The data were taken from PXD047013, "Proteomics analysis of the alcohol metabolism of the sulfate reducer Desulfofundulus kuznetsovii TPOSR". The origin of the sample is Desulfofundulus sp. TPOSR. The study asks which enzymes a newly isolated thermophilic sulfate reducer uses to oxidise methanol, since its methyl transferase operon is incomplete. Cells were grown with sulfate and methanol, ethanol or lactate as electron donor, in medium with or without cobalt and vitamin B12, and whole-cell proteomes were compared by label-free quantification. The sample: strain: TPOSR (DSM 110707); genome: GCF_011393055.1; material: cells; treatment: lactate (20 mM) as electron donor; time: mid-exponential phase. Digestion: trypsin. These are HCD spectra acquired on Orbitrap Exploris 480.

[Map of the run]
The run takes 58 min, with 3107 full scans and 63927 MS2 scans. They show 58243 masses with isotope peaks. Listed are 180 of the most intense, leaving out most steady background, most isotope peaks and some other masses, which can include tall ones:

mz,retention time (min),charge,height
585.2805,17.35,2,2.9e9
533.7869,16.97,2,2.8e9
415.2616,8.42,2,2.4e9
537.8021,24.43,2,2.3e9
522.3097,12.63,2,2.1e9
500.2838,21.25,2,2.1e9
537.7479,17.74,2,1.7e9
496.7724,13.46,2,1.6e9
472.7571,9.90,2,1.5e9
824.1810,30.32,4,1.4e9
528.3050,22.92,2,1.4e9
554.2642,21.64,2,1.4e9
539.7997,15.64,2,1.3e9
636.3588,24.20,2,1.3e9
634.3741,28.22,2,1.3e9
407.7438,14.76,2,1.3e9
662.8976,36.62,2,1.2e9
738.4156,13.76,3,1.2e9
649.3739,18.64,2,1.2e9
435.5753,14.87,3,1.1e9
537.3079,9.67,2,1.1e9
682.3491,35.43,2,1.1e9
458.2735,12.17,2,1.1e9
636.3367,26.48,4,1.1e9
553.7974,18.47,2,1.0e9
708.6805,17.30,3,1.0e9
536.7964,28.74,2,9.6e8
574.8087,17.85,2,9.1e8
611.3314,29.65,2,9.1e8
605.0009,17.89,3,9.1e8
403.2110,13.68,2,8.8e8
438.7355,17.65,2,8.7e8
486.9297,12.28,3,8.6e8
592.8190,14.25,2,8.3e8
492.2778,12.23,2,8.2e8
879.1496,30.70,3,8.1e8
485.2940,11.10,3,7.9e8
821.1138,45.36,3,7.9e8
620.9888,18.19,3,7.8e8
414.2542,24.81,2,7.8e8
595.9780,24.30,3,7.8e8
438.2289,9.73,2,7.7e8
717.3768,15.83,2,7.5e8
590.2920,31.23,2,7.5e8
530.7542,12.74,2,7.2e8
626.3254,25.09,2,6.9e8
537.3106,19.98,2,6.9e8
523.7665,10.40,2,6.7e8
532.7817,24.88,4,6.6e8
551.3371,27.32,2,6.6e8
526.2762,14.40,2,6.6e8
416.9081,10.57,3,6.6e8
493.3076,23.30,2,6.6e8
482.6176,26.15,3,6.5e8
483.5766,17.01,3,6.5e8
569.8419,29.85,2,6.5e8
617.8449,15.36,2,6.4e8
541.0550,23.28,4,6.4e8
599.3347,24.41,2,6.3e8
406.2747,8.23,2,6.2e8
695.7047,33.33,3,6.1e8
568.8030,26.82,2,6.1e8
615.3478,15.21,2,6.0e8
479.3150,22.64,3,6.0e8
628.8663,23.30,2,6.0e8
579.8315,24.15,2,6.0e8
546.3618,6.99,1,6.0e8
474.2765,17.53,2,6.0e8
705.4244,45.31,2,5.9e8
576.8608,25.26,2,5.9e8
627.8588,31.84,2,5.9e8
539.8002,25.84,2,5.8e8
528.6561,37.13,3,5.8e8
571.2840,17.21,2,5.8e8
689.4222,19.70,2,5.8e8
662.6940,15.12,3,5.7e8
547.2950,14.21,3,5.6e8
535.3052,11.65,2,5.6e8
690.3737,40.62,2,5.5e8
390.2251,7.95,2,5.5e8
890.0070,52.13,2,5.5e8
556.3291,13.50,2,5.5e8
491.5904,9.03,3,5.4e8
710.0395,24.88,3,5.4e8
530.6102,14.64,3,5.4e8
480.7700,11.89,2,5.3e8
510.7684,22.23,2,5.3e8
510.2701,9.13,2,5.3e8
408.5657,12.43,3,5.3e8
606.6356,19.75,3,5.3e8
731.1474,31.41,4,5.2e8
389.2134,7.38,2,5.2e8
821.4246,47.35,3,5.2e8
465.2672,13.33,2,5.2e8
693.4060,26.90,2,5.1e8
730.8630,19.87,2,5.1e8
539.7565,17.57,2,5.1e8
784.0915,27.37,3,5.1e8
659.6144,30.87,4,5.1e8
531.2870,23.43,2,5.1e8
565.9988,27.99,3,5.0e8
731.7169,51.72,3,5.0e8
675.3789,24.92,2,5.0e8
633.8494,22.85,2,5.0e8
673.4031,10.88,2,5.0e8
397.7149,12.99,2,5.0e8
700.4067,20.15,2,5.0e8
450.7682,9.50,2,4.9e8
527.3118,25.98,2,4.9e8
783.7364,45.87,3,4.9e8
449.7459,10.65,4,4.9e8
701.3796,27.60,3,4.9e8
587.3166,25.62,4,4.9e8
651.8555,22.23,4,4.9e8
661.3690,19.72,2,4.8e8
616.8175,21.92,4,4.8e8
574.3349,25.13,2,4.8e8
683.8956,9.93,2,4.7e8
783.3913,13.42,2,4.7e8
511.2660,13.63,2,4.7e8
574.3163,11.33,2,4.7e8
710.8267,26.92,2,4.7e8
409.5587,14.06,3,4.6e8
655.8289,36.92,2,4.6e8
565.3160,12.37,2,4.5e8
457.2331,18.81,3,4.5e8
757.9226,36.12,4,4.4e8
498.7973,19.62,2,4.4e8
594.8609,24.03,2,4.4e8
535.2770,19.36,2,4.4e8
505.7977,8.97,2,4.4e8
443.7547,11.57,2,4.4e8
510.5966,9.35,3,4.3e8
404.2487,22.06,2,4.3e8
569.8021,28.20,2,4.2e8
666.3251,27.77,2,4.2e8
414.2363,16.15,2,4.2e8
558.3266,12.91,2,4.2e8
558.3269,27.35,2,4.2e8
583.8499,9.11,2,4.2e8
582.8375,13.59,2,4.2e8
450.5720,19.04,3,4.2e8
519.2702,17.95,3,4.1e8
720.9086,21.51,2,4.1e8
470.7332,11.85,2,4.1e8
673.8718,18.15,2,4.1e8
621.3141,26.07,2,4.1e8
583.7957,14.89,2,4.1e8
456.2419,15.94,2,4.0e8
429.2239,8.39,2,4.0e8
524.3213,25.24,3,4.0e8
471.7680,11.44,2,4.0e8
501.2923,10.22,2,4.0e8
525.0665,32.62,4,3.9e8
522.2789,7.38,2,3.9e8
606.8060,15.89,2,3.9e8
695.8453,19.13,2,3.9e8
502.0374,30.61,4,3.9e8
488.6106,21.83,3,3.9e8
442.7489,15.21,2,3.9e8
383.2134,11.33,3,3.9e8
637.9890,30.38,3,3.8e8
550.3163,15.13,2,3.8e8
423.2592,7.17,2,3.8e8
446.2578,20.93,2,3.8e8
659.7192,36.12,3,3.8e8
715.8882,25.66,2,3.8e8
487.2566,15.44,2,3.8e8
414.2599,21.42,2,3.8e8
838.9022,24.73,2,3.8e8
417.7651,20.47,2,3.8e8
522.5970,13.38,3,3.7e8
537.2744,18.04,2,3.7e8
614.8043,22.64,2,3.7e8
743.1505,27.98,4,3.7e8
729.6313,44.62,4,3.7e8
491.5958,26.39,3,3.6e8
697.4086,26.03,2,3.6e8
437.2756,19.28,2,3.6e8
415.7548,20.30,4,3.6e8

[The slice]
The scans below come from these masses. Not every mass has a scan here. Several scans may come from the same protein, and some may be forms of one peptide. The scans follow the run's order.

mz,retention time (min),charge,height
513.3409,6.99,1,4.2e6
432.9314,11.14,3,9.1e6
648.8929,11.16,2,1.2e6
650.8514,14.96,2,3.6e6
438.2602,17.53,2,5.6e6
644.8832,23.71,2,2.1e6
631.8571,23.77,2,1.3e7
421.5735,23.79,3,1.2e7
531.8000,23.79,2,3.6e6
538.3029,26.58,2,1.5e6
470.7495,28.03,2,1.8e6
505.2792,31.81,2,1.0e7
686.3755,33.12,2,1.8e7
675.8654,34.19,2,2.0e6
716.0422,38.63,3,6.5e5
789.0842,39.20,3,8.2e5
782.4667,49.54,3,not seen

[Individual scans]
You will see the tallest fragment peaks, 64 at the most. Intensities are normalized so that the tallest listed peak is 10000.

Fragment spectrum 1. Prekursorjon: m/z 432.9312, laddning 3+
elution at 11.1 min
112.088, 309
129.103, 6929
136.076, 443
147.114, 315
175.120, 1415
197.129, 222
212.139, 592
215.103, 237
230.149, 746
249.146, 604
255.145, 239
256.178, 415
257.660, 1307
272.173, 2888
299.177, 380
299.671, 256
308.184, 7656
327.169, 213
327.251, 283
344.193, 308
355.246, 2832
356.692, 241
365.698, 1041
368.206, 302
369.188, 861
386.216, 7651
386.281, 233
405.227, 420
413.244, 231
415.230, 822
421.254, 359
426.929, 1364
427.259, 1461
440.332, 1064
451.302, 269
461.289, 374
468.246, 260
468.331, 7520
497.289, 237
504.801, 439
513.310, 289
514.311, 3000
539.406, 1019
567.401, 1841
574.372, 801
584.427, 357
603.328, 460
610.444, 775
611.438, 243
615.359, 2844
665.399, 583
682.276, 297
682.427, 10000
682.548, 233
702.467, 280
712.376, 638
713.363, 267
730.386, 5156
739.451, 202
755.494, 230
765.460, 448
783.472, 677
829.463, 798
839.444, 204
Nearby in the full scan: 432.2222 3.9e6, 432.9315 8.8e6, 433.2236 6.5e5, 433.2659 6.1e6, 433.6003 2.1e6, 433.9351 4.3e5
Ions assigned: 175.120 y1, 272.173 y2, 386.216 y3, 514.311 y4, 257.660 y4 2+, 615.359 y5, 308.184 y5 2+, 730.386 y6, 365.698 y6 2+, 829.463 y7, 415.230 y7 2+, 256.178 b2, 355.246 b3, 468.331 b4, 567.401 b5, 682.427 b6, 783.472 b7, 513.310 b9 2+, 255.145 y2-NH3, 368.206 y3-H2O, 369.188 y3-NH3, 497.289 y4-NH3, 249.146 y4-NH3 2+, 299.177 y5-H2O 2+, 299.671 y5-NH3 2+, 712.376 y6-H2O, 713.363 y6-NH3, 356.692 y6-H2O 2+, 451.302 b4-NH3, 665.399 b6-NH3, 765.460 b7-H2O, 504.801 b9-NH3 2+, 327.251 a3, 539.406 a5, 426.929 p-H2O 3+, 427.259 p-NH3 3+, 212.139 int(TK-H2O), 215.103 int(VD), 230.149 int(TK), 344.193 int(TKN), 112.088 imm. R-NH3
Candidates:
* RVVLVDTKNPR (confidence 0.99)
Protein: tRNA nucleotidyltransferase (CCA-adding enzyme) (SAMN02745219_01993, A0A1M6HEQ0, Desulfofundulus thermosubterraneus)

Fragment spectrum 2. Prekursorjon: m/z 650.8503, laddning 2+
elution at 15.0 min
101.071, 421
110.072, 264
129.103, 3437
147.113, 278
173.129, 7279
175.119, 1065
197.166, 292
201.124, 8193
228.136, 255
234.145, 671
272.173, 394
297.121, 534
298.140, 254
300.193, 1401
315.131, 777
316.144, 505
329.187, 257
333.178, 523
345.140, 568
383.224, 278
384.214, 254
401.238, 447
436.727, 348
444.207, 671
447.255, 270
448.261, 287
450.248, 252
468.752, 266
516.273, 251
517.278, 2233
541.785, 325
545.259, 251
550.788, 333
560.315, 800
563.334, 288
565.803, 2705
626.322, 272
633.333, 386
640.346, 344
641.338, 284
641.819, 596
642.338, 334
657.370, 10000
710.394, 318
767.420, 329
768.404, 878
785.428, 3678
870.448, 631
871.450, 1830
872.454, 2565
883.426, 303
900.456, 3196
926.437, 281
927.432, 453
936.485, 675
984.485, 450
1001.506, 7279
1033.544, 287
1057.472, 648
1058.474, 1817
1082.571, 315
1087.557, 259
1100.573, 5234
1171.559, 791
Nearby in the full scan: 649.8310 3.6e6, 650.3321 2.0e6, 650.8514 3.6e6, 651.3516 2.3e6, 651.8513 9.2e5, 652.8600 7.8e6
Ions assigned: 175.119 y1, 560.315 y5, 657.370 y6, 329.187 y6 2+, 785.428 y7, 900.456 y8, 1001.506 y9, 1100.573 y10, 550.788 y10 2+, 201.124 b2, 300.193 b3, 401.238 b4, 516.273 b5, 640.346 y6-NH3, 767.420 y7-H2O, 768.404 y7-NH3, 384.214 y7-H2O 2+, 883.426 y8-NH3, 984.485 y9-NH3, 1082.571 y10-H2O, 541.785 y10-H2O 2+, 626.322 b6-H2O, 173.129 a2, 642.338 p-NH3 2+, 345.140 int(TDQ), 444.207 int(VTDQ), 101.071 imm. Q
Candidates:
* TVVTDQPGSLQR (confidence 0.99)
Protein: L-threonine dehydratase catabolic TdcB (SAMN02745219_00760, A0A1M6CUN2, Desulfofundulus thermosubterraneus)

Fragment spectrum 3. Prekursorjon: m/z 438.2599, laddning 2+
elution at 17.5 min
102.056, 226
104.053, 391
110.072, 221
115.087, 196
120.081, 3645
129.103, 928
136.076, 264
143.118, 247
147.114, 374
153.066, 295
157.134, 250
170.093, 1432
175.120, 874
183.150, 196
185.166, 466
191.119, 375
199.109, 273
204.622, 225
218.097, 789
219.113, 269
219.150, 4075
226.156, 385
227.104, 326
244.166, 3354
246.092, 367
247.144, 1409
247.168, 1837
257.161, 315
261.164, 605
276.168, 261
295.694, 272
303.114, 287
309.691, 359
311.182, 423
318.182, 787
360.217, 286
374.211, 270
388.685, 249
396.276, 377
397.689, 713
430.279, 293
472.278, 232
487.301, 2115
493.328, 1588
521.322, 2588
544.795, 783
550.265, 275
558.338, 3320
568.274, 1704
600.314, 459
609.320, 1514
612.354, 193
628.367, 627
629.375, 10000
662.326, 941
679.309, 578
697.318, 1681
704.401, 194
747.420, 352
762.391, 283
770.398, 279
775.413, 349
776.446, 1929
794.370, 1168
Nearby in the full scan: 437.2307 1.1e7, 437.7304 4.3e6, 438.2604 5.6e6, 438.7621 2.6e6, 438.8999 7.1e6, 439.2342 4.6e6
Ions assigned: 175.120 y1, 430.279 y4, 487.301 y5, 558.338 y6, 629.375 y7, 776.446 y8, 247.144 b2, 318.182 b3, 257.161 y2-NH3, 612.354 y7-NH3, 219.150 a2, 191.119 int(FA-CO), 219.113 int(FA), 120.081 imm. F
Candidates:
* VFAAGGVVR (confidence 0.95)
Protein: tRNA nucleotidyltransferase (CCA-adding enzyme) (SAMN02745219_01993, A0A1M6HEQ0, Desulfofundulus thermosubterraneus)

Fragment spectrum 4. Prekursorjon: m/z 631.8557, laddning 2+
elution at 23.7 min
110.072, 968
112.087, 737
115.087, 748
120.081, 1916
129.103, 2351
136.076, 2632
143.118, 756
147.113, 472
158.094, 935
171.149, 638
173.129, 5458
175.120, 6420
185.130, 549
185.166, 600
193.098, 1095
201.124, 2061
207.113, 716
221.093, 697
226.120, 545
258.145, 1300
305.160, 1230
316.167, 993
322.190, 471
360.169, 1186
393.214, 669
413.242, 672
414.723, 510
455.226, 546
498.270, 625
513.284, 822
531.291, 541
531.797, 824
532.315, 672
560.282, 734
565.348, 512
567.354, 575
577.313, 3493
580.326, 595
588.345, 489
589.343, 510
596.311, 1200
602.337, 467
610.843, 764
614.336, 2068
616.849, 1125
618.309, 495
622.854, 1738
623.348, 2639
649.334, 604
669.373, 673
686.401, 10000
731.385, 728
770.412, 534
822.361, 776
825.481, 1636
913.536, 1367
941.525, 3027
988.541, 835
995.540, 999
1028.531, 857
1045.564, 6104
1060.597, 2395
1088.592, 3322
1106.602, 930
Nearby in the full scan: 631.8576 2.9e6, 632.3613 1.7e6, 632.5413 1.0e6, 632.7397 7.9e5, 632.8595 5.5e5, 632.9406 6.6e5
Ions assigned: 175.120 y1, 322.190 y2, 589.343 y5, 686.401 y6, 531.797 y9 2+, 588.345 y10 2+, 201.124 b2, 258.145 b3, 577.313 b5, 731.385 b7, 414.723 b8 2+, 941.525 b9, 1088.592 b10, 158.094 y1-NH3, 305.160 y2-NH3, 669.373 y6-NH3, 825.481 y7-NH3, 413.242 y7-NH3 2+, 988.541 y8-NH3, 1045.564 y9-NH3, 560.282 b5-NH3, 173.129 a2, 1060.597 a10, 622.854 p-H2O 2+, 623.348 p-NH3 2+, 193.098 int(GY-CO), 221.093 int(GY), 112.087 imm. R-NH3, 120.081 imm. F, 136.076 imm. Y
Candidates:
* SLGYRPGPIFR (confidence 0.99)
Protein: tRNA nucleotidyltransferase (CCA-adding enzyme) (SAMN02745219_01993, A0A1M6HEQ0, Desulfofundulus thermosubterraneus)

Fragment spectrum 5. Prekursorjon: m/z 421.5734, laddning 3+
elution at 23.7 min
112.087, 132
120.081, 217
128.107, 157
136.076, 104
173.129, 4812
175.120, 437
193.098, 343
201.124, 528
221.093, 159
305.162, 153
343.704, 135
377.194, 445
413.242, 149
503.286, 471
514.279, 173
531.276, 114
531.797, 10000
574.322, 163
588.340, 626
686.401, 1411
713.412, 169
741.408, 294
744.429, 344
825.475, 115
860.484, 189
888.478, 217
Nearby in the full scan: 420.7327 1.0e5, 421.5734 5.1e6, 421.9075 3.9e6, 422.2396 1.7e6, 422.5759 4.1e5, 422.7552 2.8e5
The same neutral mass as scan 4, in a different charge state and at about the same time. The peaks in common include that scan's b2, y1, y6, y9 2+ and y10 2+.
Ions assigned: 175.120 y1, 686.401 y6, 343.704 y6 2+, 503.286 y8 2+, 531.797 y9 2+, 588.340 y10 2+, 201.124 b2, 305.162 y2-NH3, 825.475 y7-NH3, 413.242 y7-NH3 2+, 173.129 a2, 193.098 int(GY-CO), 221.093 int(GY), 377.194 int(GYR), 112.087 imm. R-NH3, 120.081 imm. F, 136.076 imm. Y
Candidates:
* SLGYRPGPIFR (confidence 0.99)
Protein: tRNA nucleotidyltransferase (CCA-adding enzyme) (SAMN02745219_01993, A0A1M6HEQ0, Desulfofundulus thermosubterraneus)

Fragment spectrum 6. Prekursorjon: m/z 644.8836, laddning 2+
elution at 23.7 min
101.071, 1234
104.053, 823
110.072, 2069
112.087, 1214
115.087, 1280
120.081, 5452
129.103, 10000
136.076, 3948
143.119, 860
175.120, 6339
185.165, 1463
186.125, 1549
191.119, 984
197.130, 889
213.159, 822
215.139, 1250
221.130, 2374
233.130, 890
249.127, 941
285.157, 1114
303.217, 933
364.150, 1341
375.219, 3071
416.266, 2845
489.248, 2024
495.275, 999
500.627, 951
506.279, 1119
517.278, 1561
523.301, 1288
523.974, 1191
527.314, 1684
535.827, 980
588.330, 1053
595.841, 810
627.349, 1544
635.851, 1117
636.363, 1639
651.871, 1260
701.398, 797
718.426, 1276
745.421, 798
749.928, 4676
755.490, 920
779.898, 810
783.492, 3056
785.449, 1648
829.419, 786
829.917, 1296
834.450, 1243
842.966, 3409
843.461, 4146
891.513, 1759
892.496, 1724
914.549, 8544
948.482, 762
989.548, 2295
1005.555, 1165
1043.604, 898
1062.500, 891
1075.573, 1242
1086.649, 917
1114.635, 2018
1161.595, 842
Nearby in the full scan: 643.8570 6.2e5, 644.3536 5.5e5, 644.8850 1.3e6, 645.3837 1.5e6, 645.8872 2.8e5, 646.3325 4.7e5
Ions assigned: 175.120 y1, 506.279 y4, 718.426 y6, 914.549 y8, 535.827 y9 2+, 375.219 b3, 783.492 b7, 1043.604 b9, 1114.635 b10, 489.248 y4-NH3, 701.398 y6-NH3, 527.314 y9-NH3 2+, 191.119 a2, 1086.649 a10, 636.363 p-NH3 2+, 112.087 imm. R-NH3, 120.081 imm. F, 136.076 imm. Y
Candidates:
* FARPVLVPYAR (confidence 0.80)
Protein: PH domain-containing protein (SAMN02745219_03200, A0A1M6LND8, Desulfofundulus thermosubterraneus), if the peptide is right

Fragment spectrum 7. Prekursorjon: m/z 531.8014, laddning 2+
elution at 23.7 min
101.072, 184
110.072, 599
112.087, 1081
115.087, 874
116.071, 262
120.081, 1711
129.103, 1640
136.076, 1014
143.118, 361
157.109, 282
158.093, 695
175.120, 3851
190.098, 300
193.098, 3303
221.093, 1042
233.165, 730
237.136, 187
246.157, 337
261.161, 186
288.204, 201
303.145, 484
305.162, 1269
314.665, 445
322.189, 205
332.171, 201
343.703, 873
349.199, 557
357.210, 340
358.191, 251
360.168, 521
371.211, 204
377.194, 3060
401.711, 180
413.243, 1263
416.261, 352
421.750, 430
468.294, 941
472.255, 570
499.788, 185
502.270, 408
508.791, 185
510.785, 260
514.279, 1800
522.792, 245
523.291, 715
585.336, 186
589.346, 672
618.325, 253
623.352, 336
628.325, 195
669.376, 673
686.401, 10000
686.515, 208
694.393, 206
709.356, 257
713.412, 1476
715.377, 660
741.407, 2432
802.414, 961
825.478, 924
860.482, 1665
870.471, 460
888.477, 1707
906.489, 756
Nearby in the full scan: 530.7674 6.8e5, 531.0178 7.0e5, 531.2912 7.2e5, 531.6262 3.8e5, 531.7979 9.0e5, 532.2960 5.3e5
Relative to scan 4, the neutral mass is about 200.11 Da lighter. The two peak together, so the shorter may have broken off the longer in the ion source. Shared peaks include that scan's y1, y2, y5 and y6. Moved by the same mass, divided by the ion's charge: scan 4's b5 to 377.194 (b3 here), b8 2+ to 314.665 (b6 2+ here), b9 to 741.407 (b7 here), b10 to 888.477 (b8 here).
Ions assigned: 175.120 y1, 322.189 y2, 589.346 y5, 686.401 y6, 343.703 y6 2+, 421.750 y7 2+, 221.093 b2, 377.194 b3, 628.325 b6, 314.665 b6 2+, 741.407 b7, 371.211 b7 2+, 888.477 b8, 157.109 y1-H2O, 158.093 y1-NH3, 305.162 y2-NH3, 669.376 y6-NH3, 825.478 y7-NH3, 413.243 y7-NH3 2+, 360.168 b3-NH3, 870.471 b8-H2O, 193.098 a2, 349.199 a3, 713.412 a7, 860.482 a8, 522.792 p-H2O 2+, 233.165 int(IF-CO), 261.161 int(IF), 112.087 imm. R-NH3, 120.081 imm. F, 136.076 imm. Y
Candidates:
* GYRPGPIFR (confidence 0.99)
Protein: tRNA nucleotidyltransferase (CCA-adding enzyme) (SAMN02745219_01993, A0A1M6HEQ0, Desulfofundulus thermosubterraneus)

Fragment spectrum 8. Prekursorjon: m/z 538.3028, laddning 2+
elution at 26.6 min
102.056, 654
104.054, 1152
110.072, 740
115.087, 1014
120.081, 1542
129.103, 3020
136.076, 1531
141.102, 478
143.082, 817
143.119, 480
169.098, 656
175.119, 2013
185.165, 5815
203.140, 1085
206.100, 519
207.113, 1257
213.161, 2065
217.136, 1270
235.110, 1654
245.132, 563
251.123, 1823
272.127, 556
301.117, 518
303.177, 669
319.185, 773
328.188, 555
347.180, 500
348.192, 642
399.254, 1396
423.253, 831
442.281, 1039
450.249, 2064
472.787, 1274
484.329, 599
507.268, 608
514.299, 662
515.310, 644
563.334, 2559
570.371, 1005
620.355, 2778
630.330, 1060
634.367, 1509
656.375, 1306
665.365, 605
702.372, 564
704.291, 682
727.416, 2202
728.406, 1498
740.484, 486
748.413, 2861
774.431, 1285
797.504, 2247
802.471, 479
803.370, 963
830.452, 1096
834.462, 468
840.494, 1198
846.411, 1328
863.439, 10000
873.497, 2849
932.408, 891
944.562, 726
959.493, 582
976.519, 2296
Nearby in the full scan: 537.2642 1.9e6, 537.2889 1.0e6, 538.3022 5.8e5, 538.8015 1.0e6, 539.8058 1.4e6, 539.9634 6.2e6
Ions assigned: 175.119 y1, 303.177 y2, 450.249 y3, 563.334 y4, 634.367 y5, 748.413 y6, 863.439 y7, 976.519 y8, 213.161 b2, 328.188 b3, 846.411 y7-NH3, 959.493 y8-NH3, 185.165 a2, 301.117 int(DNA), 120.081 imm. F
Candidates:
* VLDNALFQR (confidence 0.99)
Protein: Glycogen debranching enzyme (Alpha-1,6-glucosidase) (SAMN02745219_02885, A0A1M6KH31, Desulfofundulus thermosubterraneus)

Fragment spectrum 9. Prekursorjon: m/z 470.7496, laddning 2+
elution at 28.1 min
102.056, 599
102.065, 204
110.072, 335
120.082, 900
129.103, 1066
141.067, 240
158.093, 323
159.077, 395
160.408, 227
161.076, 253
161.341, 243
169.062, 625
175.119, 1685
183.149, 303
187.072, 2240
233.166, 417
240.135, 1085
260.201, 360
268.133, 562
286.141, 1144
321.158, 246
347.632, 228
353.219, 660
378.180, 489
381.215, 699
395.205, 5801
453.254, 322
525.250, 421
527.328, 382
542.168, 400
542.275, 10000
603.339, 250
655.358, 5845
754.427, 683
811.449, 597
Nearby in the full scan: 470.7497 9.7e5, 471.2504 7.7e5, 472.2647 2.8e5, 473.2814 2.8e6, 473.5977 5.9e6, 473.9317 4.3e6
Ions assigned: 175.119 y1, 395.205 y3, 542.275 y4, 655.358 y5, 754.427 y6, 811.449 y7, 187.072 b2, 286.141 b3, 158.093 y1-NH3, 321.158 y2-NH3, 378.180 y3-NH3, 525.250 y4-NH3, 169.062 b2-H2O, 268.133 b3-H2O, 381.215 b4-H2O, 102.056 a1, 159.077 a2, 120.082 imm. F
Candidates:
* EGVLFGYR (confidence 0.90)
* EGVIFGYR (confidence 0.05)
The sequence fits with Ile and with Leu.
Protein: Glycogen debranching enzyme (Alpha-1,6-glucosidase) (SAMN02745219_02885, A0A1M6KH31, Desulfofundulus thermosubterraneus)

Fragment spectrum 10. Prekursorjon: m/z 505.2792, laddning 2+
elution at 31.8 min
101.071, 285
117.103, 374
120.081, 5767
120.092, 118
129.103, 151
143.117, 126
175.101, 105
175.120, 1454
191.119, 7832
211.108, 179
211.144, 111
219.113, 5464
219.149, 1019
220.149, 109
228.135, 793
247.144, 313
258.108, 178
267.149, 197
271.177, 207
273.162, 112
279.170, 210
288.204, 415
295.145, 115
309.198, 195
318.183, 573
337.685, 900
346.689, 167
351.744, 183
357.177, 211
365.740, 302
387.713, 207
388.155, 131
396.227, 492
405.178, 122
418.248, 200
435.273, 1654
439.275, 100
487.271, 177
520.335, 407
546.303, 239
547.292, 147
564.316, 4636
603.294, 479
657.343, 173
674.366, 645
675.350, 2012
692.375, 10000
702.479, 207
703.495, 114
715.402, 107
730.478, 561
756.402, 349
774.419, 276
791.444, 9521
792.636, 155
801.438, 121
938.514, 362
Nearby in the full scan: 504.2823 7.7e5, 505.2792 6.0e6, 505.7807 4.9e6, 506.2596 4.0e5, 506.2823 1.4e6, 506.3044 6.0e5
Ions assigned: 175.120 y1, 288.204 y2, 435.273 y3, 564.316 y4, 692.375 y5, 346.689 y5 2+, 791.444 y6, 396.227 y6 2+, 938.514 y7, 219.113 b2, 318.183 b3, 271.177 y2-NH3, 418.248 y3-NH3, 546.303 y4-H2O, 547.292 y4-NH3, 674.366 y5-H2O, 675.350 y5-NH3, 337.685 y5-H2O 2+, 774.419 y6-NH3, 387.713 y6-NH3 2+, 191.119 a2, 219.149 int(FV-CO), 228.135 int(VQ), 247.144 int(FV), 258.108 int(QE), 357.177 int(VQE), 405.178 int(QEF), 101.071 imm. Q, 120.081 imm. F
Candidates:
* AFVQEFLR (confidence 0.99)
Protein: tRNA nucleotidyltransferase (CCA-adding enzyme) (SAMN02745219_01993, A0A1M6HEQ0, Desulfofundulus thermosubterraneus)

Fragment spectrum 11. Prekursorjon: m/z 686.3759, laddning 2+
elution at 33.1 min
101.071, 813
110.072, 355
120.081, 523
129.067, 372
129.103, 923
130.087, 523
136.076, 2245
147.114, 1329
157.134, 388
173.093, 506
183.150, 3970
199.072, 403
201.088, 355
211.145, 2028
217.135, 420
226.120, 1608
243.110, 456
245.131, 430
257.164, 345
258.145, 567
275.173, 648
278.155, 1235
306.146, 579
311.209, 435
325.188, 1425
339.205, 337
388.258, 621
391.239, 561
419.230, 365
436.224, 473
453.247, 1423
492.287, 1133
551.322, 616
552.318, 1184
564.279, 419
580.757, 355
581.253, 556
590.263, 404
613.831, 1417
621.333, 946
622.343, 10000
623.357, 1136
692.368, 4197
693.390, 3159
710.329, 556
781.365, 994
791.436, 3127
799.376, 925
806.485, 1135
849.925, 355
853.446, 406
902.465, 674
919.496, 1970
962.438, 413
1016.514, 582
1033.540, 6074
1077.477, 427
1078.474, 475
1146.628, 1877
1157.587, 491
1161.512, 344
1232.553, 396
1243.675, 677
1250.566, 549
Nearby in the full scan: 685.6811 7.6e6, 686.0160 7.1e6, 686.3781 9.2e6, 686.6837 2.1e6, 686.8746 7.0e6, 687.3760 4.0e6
Ions assigned: 147.114 y1, 278.155 y2, 391.239 y3, 492.287 y4, 621.333 y5, 692.368 y6, 791.436 y7, 919.496 y8, 1033.540 y9, 1146.628 y10, 1243.675 y11, 622.343 y11 2+, 129.067 b2, 226.120 b3, 339.205 b4, 453.247 b5, 129.103 y1-H2O, 130.087 y1-NH3, 902.465 y8-NH3, 1016.514 y9-NH3, 613.831 y11-NH3 2+, 436.224 b5-NH3, 564.279 b6-NH3, 101.071 a2, 311.209 a4, 173.093 int(AE-CO), 183.150 int(PL-CO), 201.088 int(AE), 211.145 int(PL), 243.110 int(NQ), 245.131 int(LM), 325.188 int(PLN), 552.318 int(PLNQV), 623.357 int(PLNQVA)
Candidates:
* GAPLNQVAETLMK (confidence 0.90)
Protein: tRNA nucleotidyltransferase (CCA-adding enzyme) (SAMN02745219_01993, A0A1M6HEQ0, Desulfofundulus thermosubterraneus)

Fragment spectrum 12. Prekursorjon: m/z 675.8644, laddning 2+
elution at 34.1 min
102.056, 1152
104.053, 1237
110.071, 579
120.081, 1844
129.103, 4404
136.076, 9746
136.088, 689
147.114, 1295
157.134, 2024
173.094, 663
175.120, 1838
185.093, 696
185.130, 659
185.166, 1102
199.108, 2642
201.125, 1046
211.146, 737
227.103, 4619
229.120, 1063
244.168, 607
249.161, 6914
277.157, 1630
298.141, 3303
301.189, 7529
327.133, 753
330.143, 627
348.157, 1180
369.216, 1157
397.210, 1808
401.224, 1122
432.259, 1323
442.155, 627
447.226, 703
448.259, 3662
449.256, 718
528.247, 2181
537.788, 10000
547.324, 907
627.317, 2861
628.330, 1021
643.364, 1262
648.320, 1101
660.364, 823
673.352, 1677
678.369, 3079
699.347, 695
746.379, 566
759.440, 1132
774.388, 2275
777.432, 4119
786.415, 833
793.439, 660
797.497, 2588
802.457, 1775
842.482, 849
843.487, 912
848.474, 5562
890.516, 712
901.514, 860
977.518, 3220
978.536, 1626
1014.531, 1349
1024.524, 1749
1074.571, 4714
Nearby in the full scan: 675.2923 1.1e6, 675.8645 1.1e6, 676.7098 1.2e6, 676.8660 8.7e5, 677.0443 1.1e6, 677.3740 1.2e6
Ions assigned: 147.114 y1, 301.189 y3, 448.259 y4, 547.324 y5, 678.369 y6, 777.432 y7, 848.474 y8, 977.518 y9, 1074.571 y10, 537.788 y10 2+, 277.157 b2, 673.352 b6, 129.103 y1-H2O, 249.161 a2, 199.108 int(PE-CO), 227.103 int(PE), 298.141 int(PEA), 397.210 int(PEAV), 401.224 int(AVMV), 627.317 int(PEAVMV), 102.056 imm. E, 104.053 imm. M, 120.081 imm. F, 136.076 imm. Y
Candidates:
* LYPEAVMVFPGK (confidence 0.99)
Protein: tRNA nucleotidyltransferase (CCA-adding enzyme) (SAMN02745219_01993, A0A1M6HEQ0, Desulfofundulus thermosubterraneus)

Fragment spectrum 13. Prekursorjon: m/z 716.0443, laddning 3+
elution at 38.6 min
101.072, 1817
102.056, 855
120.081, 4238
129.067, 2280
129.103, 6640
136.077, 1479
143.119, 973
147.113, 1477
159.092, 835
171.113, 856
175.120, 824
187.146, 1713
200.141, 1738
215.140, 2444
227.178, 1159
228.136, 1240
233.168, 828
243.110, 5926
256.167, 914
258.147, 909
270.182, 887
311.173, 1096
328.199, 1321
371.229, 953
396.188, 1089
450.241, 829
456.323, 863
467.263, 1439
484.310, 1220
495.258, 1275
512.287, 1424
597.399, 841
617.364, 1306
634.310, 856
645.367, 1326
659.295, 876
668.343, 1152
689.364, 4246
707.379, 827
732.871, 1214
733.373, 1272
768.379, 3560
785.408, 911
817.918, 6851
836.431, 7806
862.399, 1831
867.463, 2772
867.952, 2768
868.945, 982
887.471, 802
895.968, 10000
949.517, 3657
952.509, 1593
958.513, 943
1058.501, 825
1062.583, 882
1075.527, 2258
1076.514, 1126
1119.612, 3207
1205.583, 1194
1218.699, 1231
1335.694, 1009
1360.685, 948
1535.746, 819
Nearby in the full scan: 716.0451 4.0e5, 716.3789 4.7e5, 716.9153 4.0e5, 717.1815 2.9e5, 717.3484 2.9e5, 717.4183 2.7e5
Ions assigned: none made
Candidates: unassigned

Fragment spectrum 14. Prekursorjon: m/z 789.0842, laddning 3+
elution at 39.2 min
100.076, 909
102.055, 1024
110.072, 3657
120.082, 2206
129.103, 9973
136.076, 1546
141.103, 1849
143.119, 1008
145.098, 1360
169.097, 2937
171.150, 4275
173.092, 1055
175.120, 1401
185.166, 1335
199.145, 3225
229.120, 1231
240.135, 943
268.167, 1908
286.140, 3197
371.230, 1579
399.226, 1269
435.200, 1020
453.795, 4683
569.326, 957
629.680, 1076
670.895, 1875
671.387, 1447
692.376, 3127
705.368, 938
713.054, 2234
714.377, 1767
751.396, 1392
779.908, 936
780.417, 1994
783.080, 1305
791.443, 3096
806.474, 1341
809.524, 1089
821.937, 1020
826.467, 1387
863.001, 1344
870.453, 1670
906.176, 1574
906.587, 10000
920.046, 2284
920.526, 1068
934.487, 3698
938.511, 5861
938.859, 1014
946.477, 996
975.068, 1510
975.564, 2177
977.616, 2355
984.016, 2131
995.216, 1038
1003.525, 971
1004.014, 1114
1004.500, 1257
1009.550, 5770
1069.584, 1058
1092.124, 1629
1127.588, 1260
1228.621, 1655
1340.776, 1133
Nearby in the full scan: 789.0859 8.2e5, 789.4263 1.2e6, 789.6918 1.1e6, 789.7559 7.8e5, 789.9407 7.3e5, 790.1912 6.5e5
Ions assigned: 175.120 y1, 692.376 y5, 791.443 y6, 938.511 y7, 1009.550 y8, 569.326 y9 2+, 934.487 y15 2+, 984.016 y16 2+, 713.054 y18 3+, 751.396 y19 3+, 229.120 b2, 286.140 b3, 399.226 b4, 1228.621 b11, 714.377 b13 2+, 371.230 a4, 783.080 p-H2O 3+, 102.055 imm. E, 120.082 imm. F
Candidates:
* LDGLVKNSD[Methyl]E[Methyl]EKAFVQEFLR (confidence 0.30)
* LDGLVKNSD[Methyl]EE[Methyl]KAFVQEFLR (confidence 0.30)
* LDGLVK[Methyl]NSDE[Methyl]EKAFVQEFLR (confidence 0.10)
* LDGLVK[Methyl]NSDEE[Methyl]KAFVQEFLR (confidence 0.10)
These differ only in where the modification sits.
Protein: tRNA nucleotidyltransferase (CCA-adding enzyme) (SAMN02745219_01993, A0A1M6HEQ0, Desulfofundulus thermosubterraneus), if the peptide is right

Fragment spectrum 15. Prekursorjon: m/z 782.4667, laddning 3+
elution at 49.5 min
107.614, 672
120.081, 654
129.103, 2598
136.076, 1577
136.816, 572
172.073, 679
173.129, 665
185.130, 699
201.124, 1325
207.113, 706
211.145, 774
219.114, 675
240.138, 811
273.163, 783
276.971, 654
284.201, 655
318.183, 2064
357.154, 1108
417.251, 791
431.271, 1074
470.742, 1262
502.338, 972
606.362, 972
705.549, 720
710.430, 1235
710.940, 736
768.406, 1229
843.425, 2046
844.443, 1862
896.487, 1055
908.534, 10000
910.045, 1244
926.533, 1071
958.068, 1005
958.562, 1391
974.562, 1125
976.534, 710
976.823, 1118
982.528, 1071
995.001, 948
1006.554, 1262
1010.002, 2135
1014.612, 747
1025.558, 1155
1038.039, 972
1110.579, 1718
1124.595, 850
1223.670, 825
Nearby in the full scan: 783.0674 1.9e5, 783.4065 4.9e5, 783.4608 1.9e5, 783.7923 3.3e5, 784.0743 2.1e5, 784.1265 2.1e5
Ions assigned: 710.430 y14 2+, 908.534 y18 2+, 958.068 y19 2+, 1014.612 y20 2+, 219.114 b2, 318.183 b3, 431.271 b4, 926.533 b9, 120.081 imm. F, 958.562 y19 2+ 13C
Candidates:
* AFVLVPLADLAPDLVIPGRGGVR (confidence 0.60)
Protein: 2-amino-4-hydroxy-6-hydroxymethyldihydropteridine diphosphokinase (SAMN02745219_01054, A0A1M6DYJ8, Desulfofundulus thermosubterraneus), if the peptide is right

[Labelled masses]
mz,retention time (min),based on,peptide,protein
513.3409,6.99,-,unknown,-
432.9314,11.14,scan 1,RVVLVDTKNPR,tRNA nucleotidyltransferase (CCA-adding enzyme) (A0A1M6HEQ0)
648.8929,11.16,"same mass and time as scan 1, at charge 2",RVVLVDTKNPR,tRNA nucleotidyltransferase (CCA-adding enzyme) (A0A1M6HEQ0)
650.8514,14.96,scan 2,TVVTDQPGSLQR,L-threonine dehydratase catabolic TdcB (A0A1M6CUN2)
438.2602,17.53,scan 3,VFAAGGVVR,tRNA nucleotidyltransferase (CCA-adding enzyme) (A0A1M6HEQ0)
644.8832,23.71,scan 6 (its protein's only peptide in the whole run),FARPVLVPYAR (uncertain),"PH domain-containing protein (A0A1M6LND8), if the peptide is right (rests on one peptide)"
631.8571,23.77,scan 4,SLGYRPGPIFR,tRNA nucleotidyltransferase (CCA-adding enzyme) (A0A1M6HEQ0)
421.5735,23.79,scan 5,SLGYRPGPIFR,tRNA nucleotidyltransferase (CCA-adding enzyme) (A0A1M6HEQ0)
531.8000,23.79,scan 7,GYRPGPIFR,tRNA nucleotidyltransferase (CCA-adding enzyme) (A0A1M6HEQ0)
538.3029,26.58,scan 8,VLDNALFQR,"Glycogen debranching enzyme (Alpha-1,6-glucosidase) (A0A1M6KH31)"
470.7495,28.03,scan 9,EGVLFGYR,"Glycogen debranching enzyme (Alpha-1,6-glucosidase) (A0A1M6KH31)"
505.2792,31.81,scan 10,AFVQEFLR,tRNA nucleotidyltransferase (CCA-adding enzyme) (A0A1M6HEQ0)
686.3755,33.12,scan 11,GAPLNQVAETLMK,tRNA nucleotidyltransferase (CCA-adding enzyme) (A0A1M6HEQ0)
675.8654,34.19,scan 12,LYPEAVMVFPGK,tRNA nucleotidyltransferase (CCA-adding enzyme) (A0A1M6HEQ0)
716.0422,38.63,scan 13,unknown,-
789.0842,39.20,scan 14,LDGLVKNSD[Methyl]E[Methyl]EKAFVQEFLR (only a guess),"tRNA nucleotidyltransferase (CCA-adding enzyme) (A0A1M6HEQ0), if the peptide is right"
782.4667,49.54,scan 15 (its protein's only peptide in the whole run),AFVLVPLADLAPDLVIPGRGGVR (uncertain),"2-amino-4-hydroxy-6-hydroxymethyldihydropteridine diphosphokinase (A0A1M6DYJ8), if the peptide is right (rests on one peptide)"

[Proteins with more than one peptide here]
- Scans 1, 3, 4, 5, 7, 10, 11 and 12: 7 peptides of tRNA nucleotidyltransferase (CCA-adding enzyme) (SAMN02745219_01993, A0A1M6HEQ0, Desulfofundulus thermosubterraneus). These scans cover residues 24-35, 66-76, 286-298, 478-486, 829-839 and 862-869 of its 878 residues. Scan 14 may belong here too.
- Scans 8 and 9: 2 peptides of Glycogen debranching enzyme (Alpha-1,6-glucosidase) (SAMN02745219_02885, A0A1M6KH31, Desulfofundulus thermosubterraneus). These scans cover residues 107-115 and 163-170 of its 726 residues.